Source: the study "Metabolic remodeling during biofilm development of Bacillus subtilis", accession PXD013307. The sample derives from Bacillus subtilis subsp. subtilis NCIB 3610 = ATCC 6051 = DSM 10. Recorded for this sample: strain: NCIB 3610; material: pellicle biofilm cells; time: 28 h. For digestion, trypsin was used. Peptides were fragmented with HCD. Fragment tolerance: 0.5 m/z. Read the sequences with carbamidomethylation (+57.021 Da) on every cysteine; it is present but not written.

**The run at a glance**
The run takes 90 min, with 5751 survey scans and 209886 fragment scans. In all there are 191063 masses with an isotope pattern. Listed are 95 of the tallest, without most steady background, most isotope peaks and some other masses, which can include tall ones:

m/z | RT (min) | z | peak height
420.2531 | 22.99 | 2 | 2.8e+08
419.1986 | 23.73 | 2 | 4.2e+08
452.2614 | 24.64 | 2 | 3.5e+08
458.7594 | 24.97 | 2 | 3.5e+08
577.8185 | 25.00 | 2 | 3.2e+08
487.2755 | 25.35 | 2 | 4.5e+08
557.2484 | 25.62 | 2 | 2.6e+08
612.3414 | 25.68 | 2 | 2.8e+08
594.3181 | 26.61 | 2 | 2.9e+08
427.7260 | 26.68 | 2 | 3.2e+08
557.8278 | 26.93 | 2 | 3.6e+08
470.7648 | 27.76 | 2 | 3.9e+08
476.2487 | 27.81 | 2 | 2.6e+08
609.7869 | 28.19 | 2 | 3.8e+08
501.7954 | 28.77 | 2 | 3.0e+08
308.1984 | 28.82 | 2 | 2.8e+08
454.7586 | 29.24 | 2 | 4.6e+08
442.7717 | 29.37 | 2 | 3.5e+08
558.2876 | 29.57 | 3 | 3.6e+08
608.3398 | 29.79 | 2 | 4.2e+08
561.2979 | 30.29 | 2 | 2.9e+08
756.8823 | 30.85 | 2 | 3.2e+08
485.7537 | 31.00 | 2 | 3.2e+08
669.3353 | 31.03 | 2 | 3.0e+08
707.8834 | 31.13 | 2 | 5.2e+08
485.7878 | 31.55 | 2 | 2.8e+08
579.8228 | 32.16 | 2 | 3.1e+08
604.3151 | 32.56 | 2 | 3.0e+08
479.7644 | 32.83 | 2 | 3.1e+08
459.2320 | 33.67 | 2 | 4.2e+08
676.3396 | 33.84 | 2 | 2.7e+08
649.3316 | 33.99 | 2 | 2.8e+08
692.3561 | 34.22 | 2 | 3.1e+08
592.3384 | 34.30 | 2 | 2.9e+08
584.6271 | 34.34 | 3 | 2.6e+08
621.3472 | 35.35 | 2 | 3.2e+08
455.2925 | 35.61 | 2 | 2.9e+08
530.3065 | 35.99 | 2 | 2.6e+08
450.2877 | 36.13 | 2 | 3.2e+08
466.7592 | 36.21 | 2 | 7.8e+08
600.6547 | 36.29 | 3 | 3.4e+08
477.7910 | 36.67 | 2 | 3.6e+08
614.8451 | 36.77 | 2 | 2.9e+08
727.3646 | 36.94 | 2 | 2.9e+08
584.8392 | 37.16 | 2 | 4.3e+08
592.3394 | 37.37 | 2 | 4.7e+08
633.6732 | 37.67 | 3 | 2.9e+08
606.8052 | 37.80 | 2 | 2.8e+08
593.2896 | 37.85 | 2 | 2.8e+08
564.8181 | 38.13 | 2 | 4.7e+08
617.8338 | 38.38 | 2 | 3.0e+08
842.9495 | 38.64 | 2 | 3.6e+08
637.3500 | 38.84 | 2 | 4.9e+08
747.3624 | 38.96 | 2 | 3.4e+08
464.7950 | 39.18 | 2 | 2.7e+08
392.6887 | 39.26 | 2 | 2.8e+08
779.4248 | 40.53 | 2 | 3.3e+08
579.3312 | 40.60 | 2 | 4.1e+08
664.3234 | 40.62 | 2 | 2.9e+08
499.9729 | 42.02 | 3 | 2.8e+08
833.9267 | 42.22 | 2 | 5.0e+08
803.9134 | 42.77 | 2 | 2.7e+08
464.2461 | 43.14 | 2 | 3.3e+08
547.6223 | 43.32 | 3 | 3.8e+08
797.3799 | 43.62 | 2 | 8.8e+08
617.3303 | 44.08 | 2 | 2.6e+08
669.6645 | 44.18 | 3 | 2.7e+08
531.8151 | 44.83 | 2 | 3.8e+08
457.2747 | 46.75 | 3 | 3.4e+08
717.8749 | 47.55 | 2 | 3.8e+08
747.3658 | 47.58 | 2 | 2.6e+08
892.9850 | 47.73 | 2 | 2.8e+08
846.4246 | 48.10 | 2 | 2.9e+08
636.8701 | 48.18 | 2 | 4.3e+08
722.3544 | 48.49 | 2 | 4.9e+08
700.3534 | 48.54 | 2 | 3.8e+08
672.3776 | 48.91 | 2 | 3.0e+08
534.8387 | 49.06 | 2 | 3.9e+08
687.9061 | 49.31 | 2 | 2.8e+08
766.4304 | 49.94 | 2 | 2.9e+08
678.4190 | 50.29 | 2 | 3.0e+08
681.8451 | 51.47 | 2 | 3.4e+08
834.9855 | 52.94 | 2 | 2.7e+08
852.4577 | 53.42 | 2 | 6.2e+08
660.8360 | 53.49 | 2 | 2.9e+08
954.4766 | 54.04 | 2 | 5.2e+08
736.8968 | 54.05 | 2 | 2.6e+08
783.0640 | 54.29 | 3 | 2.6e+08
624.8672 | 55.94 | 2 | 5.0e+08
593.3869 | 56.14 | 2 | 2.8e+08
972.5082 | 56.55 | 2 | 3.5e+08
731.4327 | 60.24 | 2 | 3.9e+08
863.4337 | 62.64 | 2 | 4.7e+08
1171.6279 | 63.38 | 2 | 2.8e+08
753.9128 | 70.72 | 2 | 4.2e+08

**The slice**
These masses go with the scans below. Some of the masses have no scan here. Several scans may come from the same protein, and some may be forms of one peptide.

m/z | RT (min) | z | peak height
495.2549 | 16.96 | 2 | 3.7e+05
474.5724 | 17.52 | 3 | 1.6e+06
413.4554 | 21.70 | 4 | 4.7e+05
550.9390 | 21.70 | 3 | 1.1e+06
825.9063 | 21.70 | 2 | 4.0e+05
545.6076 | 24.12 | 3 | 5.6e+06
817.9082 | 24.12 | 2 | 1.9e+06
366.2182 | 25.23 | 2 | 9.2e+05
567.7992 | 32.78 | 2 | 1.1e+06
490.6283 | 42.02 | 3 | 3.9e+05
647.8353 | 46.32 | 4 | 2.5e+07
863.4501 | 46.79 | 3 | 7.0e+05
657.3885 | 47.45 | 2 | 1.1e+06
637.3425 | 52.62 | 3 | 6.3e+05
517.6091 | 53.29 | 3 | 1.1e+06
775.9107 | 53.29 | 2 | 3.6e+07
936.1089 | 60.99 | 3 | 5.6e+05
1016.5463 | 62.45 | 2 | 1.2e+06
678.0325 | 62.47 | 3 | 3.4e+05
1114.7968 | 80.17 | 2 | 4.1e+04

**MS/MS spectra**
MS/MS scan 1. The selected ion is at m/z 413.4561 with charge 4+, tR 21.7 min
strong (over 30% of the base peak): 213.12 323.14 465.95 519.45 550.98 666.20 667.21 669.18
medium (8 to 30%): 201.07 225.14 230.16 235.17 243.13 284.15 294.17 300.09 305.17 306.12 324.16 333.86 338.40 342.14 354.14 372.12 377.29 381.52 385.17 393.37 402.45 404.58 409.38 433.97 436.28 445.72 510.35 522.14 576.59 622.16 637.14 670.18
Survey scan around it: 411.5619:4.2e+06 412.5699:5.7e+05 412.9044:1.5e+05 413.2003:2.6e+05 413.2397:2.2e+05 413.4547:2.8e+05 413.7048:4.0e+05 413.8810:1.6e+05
Best match: HGQLDAVIHRDDM[+15.9949]K
Match confidence: 99%
Protein: Acetyl-coenzyme A carboxylase carboxyl transferase subunit beta (accD, C0SP93)
Marked peaks:
294.17  y2
323.14  b3
436.28  b4
465.95  y7++
550.98  y9++
622.16  b11++ or b6

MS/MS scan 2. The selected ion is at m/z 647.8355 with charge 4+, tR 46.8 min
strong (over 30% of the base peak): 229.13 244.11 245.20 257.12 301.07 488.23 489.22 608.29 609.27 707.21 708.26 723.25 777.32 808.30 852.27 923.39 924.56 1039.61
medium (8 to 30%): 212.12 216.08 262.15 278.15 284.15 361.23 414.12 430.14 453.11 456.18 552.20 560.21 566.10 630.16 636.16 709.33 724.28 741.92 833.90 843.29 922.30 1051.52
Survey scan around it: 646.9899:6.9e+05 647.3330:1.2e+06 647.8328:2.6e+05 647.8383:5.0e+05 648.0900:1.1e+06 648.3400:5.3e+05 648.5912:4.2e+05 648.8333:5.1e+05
Best match: NGELKPGDKLDSVQALAESFQVSR
Match confidence: 90%
Protein: HTH-type transcriptional regulator LutR (lutR, O07007)
Marked peaks:
262.15  y2
284.15  b3-NH3
301.07  b3
361.23  y3
414.12  b4
636.16  y5
723.25  y6
724.28  y6 13C
777.32  b15++
833.90  b16++
852.27  y7
922.30  b9-NH3
923.39  y8
924.56  y8 13C

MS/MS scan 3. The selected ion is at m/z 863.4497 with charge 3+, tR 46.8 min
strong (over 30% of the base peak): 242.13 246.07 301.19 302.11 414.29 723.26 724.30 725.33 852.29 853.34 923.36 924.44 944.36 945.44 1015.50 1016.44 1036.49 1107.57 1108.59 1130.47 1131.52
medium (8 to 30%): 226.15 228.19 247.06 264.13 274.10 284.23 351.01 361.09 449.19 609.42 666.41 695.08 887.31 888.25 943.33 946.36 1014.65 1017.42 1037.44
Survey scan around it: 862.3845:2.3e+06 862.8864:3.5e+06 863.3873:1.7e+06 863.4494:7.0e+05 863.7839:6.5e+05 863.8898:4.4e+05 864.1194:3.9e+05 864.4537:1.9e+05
The same neutral mass as scan 2, at another charge and at about the same time. Shared peaks include that scan's b3, b4, y3, y6, y7 and y8.
Best match: NGELKPGDKLDSVQALAESFQVSR
Match confidence: 90%
Protein: HTH-type transcriptional regulator LutR (lutR, O07007)
Marked peaks:
301.19  b3
361.09  y3
414.29  b4
723.26  y6
852.29  y7
923.36  y8
924.44  y8 13C
1036.49  y9
1037.44  y9 13C
1107.57  y10
1108.59  y10 13C

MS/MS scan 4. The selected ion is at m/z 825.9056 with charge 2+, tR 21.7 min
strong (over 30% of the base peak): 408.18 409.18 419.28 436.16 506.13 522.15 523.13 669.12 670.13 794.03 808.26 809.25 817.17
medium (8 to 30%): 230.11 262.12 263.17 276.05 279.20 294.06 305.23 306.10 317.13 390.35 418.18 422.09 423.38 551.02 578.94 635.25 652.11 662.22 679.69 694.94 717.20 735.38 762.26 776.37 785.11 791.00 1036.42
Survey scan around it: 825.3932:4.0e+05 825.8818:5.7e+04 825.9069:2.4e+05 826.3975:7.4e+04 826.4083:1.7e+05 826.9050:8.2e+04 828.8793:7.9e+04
Best match: HGQLDAVIHRDDM[+15.9949]K
Match confidence: 90%
Protein: Acetyl-coenzyme A carboxylase carboxyl transferase subunit beta (accD, C0SP93)
Marked peaks:
276.05  y2-H2O
294.06  y2
305.23  b3-H2O
408.18  a4
418.18  b4-H2O
436.16  b4
523.13  a5
551.02  b5
662.22  y5-H2O

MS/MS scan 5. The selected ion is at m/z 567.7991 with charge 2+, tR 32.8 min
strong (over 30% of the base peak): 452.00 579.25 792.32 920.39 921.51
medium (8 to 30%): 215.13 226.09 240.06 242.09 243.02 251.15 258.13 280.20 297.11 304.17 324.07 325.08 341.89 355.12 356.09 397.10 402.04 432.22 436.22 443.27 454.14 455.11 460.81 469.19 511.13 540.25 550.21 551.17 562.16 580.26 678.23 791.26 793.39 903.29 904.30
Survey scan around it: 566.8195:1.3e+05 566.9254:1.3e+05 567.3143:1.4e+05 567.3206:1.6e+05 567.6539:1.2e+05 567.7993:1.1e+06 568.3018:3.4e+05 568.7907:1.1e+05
Best match: TIQNVFQER
Match confidence: 99%
Protein: Uncharacterized protein YtxC (ytxC, P06569)
Marked peaks:
215.13  b2
304.17  y2
325.08  b3-H2O
432.22  y3
460.81  y7++
579.25  y4
580.26  y4 13C
678.23  y5
792.32  y6
793.39  y6 13C
920.39  y7
921.51  y7 13C

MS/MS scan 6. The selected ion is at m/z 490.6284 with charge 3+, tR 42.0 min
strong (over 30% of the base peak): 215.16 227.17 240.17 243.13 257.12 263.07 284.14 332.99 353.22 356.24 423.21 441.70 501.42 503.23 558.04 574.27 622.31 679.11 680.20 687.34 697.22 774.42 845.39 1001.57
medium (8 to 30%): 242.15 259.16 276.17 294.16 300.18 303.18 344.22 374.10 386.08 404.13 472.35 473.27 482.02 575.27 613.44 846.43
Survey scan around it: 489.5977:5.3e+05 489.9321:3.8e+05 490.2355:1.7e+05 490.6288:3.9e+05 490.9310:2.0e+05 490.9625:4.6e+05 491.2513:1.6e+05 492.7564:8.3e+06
Best match: LLEIGVASLAAEKR
Match confidence: 99%
Protein: HTH-type transcriptional regulator LutR (lutR, O07007)
Marked peaks:
227.17  b2
259.16  y7+++
303.18  y2
344.22  y6++
356.24  b3
423.21  y8++
473.27  y9++
501.42  y10++
503.23  y4
558.04  y11++
574.27  y5
575.27  y5 13C
613.44  y12-H2O++
622.31  y12++
679.11  y13++
687.34  y6
774.42  y7
845.39  y8
846.43  y8 13C
1001.57  y10

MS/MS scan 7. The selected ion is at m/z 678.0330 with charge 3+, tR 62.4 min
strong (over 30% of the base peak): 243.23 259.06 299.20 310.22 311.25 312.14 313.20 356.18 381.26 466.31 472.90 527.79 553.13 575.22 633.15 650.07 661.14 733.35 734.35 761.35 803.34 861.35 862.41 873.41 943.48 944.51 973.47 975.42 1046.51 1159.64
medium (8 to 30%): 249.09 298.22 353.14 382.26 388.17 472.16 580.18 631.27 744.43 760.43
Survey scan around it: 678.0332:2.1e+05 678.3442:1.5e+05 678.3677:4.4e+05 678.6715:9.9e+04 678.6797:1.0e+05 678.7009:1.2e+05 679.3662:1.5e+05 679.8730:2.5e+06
Best match: EFELNQISQPLSAALLMK
Match confidence: 90%
Protein: HTH-type transcriptional regulator LutR (lutR, O07007)
Marked peaks:
249.09  a2
259.06  b2-H2O
388.17  b3-H2O
472.16  y9++
575.22  y5
580.18  y11++
633.15  b5
650.07  b11++
733.35  y7
734.35  y7 13C
744.43  b6-NH3
761.35  b6
943.48  y9 or b17++

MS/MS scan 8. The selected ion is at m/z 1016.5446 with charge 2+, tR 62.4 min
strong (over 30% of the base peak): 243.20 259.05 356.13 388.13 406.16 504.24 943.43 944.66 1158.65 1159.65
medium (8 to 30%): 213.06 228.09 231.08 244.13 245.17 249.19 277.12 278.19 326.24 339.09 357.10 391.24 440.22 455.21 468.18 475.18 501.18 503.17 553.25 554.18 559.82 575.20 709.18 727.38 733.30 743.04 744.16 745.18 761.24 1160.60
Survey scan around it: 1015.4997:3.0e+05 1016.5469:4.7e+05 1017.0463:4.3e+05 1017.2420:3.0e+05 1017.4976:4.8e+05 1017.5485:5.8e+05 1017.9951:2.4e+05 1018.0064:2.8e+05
Best match: EFELNQISQPLSAALLMK
Match confidence: 99%
Protein: HTH-type transcriptional regulator LutR (lutR, O07007)
Marked peaks:
249.19  a2
259.05  b2-H2O
277.12  b2
278.19  y2
388.13  b3-H2O
391.24  y3
406.16  b3
501.18  b4-H2O
504.24  y4
733.30  y7 or a6
761.24  b6
943.43  y9 or b8-H2O
1158.65  y11

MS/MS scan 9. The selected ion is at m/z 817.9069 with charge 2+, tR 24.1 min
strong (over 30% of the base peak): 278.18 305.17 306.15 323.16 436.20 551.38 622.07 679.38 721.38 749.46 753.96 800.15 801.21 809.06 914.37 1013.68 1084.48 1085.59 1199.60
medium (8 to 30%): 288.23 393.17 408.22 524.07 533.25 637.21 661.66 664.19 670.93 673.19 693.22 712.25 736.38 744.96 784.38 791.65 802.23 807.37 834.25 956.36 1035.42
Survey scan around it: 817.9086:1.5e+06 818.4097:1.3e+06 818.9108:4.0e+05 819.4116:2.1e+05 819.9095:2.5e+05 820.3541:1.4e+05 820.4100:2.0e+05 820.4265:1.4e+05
Compared with scan 1, this peptide measures about 16.00 Da lighter. The peaks in common include scan 1's b3 and b4. Moved by the same mass: that scan's y2 to 278.18.
Best match: HGQLDAVIHRDDMK
Match confidence: 99%
Protein: Acetyl-coenzyme A carboxylase carboxyl transferase subunit beta (accD, C0SP93)
Marked peaks:
278.18  y2
305.17  b3-H2O
323.16  b3
393.17  y3
408.22  a4
436.20  b4
533.25  b5-H2O
551.38  b5
622.07  b6 or b11++
664.19  y5
679.38  b12++
721.38  b7
744.96  b13++
749.46  y13++
784.38  y6-NH3
801.21  y6
802.23  y6 13C
809.06  parent-H2O++
834.25  b8
914.37  y7
1013.68  y8
1084.48  y9
1085.59  y9 13C
1199.60  y10

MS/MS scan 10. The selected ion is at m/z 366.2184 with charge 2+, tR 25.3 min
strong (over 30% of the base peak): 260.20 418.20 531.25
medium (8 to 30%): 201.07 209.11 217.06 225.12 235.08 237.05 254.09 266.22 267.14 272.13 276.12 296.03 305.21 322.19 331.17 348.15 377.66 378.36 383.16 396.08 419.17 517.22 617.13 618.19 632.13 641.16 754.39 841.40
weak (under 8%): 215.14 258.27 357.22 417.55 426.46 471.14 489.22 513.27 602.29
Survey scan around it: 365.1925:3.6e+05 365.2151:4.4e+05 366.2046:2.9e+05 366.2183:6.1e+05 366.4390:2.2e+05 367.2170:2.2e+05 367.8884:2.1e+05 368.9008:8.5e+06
Best match: EALSALK
Match confidence: 90%
Protein: HTH-type transcriptional regulator LutR (lutR, O07007)
Marked peaks:
201.07  b2
260.20  y2
266.22  y5++
296.03  b3-H2O
331.17  y3
357.22  parent-H2O++
383.16  b4-H2O
418.20  y4
419.17  y4 13C
513.27  y5-H2O
531.25  y5
602.29  y6

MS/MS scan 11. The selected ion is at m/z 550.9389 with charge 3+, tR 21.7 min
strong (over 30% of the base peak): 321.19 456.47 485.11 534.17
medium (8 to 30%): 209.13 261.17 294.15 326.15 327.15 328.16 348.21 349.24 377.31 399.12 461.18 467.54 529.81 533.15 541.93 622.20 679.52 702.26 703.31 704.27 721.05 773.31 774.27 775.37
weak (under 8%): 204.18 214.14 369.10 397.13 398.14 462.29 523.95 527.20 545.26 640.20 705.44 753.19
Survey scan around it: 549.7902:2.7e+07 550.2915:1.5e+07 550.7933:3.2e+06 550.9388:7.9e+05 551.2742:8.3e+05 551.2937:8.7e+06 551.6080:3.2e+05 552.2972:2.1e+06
Best match: HGQLDAVIHRDDM[+15.9949]K
Match confidence: 90%
Protein: Acetyl-coenzyme A carboxylase carboxyl transferase subunit beta (accD, C0SP93)
Marked peaks:
294.15  y2
523.95  y4
533.15  b5-H2O
534.17  b5-NH3
622.20  b6
679.52  b12++
703.31  b7-H2O

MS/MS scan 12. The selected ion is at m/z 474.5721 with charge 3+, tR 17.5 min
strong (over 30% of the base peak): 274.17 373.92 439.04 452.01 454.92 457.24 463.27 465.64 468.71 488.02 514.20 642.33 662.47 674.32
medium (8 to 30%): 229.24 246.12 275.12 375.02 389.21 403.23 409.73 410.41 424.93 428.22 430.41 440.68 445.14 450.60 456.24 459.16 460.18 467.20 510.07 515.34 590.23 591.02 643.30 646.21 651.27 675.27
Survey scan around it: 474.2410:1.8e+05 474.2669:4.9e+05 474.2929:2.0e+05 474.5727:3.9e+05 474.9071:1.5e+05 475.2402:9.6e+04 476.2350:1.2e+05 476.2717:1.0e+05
Best match: none found

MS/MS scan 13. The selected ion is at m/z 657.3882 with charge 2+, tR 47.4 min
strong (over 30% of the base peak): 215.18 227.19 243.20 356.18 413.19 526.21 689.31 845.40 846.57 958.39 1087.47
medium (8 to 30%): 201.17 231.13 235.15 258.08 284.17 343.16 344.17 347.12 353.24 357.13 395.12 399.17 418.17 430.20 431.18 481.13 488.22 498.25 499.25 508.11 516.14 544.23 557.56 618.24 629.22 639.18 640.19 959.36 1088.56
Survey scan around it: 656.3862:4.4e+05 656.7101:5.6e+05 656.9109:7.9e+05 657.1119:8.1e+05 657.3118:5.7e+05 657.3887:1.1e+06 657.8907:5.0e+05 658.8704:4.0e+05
Against scan 6, this peptide measures about 156.10 Da lighter. The peaks in common include scan 6's b2 and b3. Moved by the same mass, divided by the ion's charge: that scan's y4 to 347.12 (y3 here), y5 to 418.17 (y4 here), y7 to 618.24 (y6 here), y8 to 689.31 (y7 here), y9++ to 395.12 (y8++ here).
Best match: LLEIGVASLAAEK
Match confidence: 99%
Protein: HTH-type transcriptional regulator LutR (lutR, O07007)
Marked peaks:
227.19  b2
258.08  y2-H2O
347.12  y3
356.18  b3
357.13  b3 13C
395.12  y8++
418.17  y4
498.25  a5
526.21  b5
544.23  y11++
618.24  y6
689.31  y7
845.40  y9
846.57  y9 13C
958.39  y10
959.36  y10 13C
1087.47  y11
1088.56  y11 13C

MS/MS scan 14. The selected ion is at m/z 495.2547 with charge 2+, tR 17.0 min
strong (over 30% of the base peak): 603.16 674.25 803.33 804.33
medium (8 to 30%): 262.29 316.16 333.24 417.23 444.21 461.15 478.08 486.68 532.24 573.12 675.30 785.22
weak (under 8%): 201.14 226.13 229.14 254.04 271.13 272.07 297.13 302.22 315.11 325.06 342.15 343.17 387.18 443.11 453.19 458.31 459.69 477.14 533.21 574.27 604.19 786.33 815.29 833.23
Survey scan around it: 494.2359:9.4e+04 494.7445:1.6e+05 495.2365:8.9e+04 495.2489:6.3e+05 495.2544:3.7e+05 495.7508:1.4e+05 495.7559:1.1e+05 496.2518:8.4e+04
Best match: RTEADLER
Match confidence: 99%
Protein: HTH-type transcriptional regulator LutR (lutR, O07007)
Marked peaks:
302.22  y5++
387.18  b3
417.23  y3
458.31  b4
532.24  y4
533.21  y4 13C
573.12  b5
574.27  b5 13C
603.16  y5
604.19  y5 13C

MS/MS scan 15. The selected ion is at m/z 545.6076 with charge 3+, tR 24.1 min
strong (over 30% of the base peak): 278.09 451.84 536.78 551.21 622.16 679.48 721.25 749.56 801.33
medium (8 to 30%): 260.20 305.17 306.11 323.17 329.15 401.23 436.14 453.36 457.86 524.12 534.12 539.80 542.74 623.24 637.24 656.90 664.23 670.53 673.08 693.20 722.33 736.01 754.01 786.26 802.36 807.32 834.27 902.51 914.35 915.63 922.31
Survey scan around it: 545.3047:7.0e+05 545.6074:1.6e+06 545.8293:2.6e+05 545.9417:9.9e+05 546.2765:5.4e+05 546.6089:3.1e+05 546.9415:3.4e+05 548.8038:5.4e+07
The same neutral mass as scan 9, at another charge and at about the same time. Recurring here: scan 9's b5, b8, b12++, y2, y5, y6, y7 and y13++.
Best match: HGQLDAVIHRDDMK
Match confidence: 99%
Protein: Acetyl-coenzyme A carboxylase carboxyl transferase subunit beta (accD, C0SP93)
Marked peaks:
278.09  y2
323.17  b3
401.23  y6++
436.14  b4
457.86  y7++
539.80  parent-H2O+++
542.74  y9++
551.21  b5
622.16  b6 or b11++
656.90  y11++
664.23  y5
679.48  b12++
721.25  b7 or y12++
736.01  b13-H2O++
749.56  y13++
801.33  y6
802.36  y6 13C
834.27  b8
914.35  y7

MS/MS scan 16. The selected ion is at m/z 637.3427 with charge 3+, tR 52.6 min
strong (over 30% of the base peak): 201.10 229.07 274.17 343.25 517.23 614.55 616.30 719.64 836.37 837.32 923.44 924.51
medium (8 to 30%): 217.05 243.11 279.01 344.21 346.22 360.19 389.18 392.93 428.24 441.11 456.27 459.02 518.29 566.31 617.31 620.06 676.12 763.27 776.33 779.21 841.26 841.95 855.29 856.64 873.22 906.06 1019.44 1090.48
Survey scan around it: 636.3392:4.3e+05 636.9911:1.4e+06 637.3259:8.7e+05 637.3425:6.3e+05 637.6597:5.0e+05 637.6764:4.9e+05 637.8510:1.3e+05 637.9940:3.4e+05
Best match: VEMLPLHAFTDAEIPVK
Match confidence: 99%
Protein: Uncharacterized protein YtxC (ytxC, P06569)
Marked peaks:
201.10  a2
229.07  b2
343.25  y3
360.19  b3
456.27  y4
614.55  y11++
719.64  y13++
776.33  y14++
841.26  y15++
906.06  y16++
1019.44  y9
1090.48  y10

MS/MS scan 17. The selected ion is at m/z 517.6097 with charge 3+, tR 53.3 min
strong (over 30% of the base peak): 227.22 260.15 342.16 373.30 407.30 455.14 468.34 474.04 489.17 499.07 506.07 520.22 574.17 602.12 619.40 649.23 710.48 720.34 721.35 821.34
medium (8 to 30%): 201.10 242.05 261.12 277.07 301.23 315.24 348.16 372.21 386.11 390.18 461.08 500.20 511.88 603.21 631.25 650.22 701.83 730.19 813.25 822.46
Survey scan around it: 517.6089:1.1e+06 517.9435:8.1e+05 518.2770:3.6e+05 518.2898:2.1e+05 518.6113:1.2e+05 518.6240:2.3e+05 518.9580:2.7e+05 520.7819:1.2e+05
Best match: LPEDFQTAEFLLK
Match confidence: 99%
Protein: Acetyl-coenzyme A carboxylase carboxyl transferase subunit beta (accD, C0SP93)
Marked peaks:
242.05  y2-H2O
260.15  y2
373.30  y3
407.30  b7-H2O++
455.14  b4
511.88  parent-H2O+++
520.22  y4
602.12  b5
603.21  b5 13C
631.25  y5-H2O
649.23  y5
650.22  y5 13C
720.34  y6
721.35  y6 13C
730.19  b6
813.25  b7-H2O
821.34  y7
822.46  y7 13C

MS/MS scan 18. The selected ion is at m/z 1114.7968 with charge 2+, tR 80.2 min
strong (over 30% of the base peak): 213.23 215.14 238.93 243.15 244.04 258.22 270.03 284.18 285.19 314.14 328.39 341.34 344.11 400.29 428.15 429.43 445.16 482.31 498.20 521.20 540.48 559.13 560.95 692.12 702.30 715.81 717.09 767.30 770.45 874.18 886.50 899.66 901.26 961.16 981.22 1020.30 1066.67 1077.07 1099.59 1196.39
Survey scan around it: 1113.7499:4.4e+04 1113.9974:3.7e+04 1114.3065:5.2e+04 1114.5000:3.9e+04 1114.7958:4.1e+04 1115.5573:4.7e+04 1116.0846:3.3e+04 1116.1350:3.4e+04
Best match: not identified

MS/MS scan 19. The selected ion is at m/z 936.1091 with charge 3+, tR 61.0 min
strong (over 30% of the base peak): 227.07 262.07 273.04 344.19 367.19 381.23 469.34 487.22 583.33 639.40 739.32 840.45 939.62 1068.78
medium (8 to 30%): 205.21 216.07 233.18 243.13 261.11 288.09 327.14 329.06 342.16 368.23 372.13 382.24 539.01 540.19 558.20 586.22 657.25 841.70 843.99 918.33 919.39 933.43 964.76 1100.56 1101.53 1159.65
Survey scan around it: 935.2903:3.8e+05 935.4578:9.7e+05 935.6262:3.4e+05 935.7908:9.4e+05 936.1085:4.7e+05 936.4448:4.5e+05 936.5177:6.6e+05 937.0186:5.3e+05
Best match: unassigned

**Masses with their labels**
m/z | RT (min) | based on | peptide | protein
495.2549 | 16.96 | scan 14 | RTEADLER | lutR
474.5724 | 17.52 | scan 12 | unknown | -
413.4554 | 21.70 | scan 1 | HGQLDAVIHRDDM[+15.9949]K | accD
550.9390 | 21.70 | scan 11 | HGQLDAVIHRDDM[+15.9949]K | accD
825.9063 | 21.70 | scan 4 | HGQLDAVIHRDDM[+15.9949]K | accD
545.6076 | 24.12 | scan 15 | HGQLDAVIHRDDMK | accD
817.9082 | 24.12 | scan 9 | HGQLDAVIHRDDMK | accD
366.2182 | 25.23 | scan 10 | EALSALK | lutR
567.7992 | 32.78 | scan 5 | TIQNVFQER | ytxC
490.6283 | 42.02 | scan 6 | LLEIGVASLAAEKR | lutR
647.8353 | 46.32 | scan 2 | NGELKPGDKLDSVQALAESFQVSR | lutR
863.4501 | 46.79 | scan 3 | NGELKPGDKLDSVQALAESFQVSR | lutR
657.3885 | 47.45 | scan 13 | LLEIGVASLAAEK | lutR
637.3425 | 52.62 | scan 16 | VEMLPLHAFTDAEIPVK | ytxC
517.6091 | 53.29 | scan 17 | LPEDFQTAEFLLK | accD
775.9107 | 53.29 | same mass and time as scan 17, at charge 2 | LPEDFQTAEFLLK | accD
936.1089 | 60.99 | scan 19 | unknown | -
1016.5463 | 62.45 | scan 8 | EFELNQISQPLSAALLMK | lutR
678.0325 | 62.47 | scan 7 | EFELNQISQPLSAALLMK | lutR
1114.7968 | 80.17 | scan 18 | unknown | -

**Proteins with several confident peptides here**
- Scans 1, 4, 9, 11, 15 and 17: 2 peptides of Acetyl-coenzyme A carboxylase carboxyl transferase subunit beta (accD, C0SP93). These scans cover residues 243-269 of its 290 residues.
- Scans 2, 3, 6, 7, 8, 10, 13 and 14: 6 peptides of HTH-type transcriptional regulator LutR (lutR, O07007). These scans cover residues 4-27, 32-38, 55-72 and 85-105 of its 219 residues.
- Scans 5 and 16: 2 peptides of Uncharacterized protein YtxC (ytxC, P06569). These scans cover residues 252-277 of its 281 residues.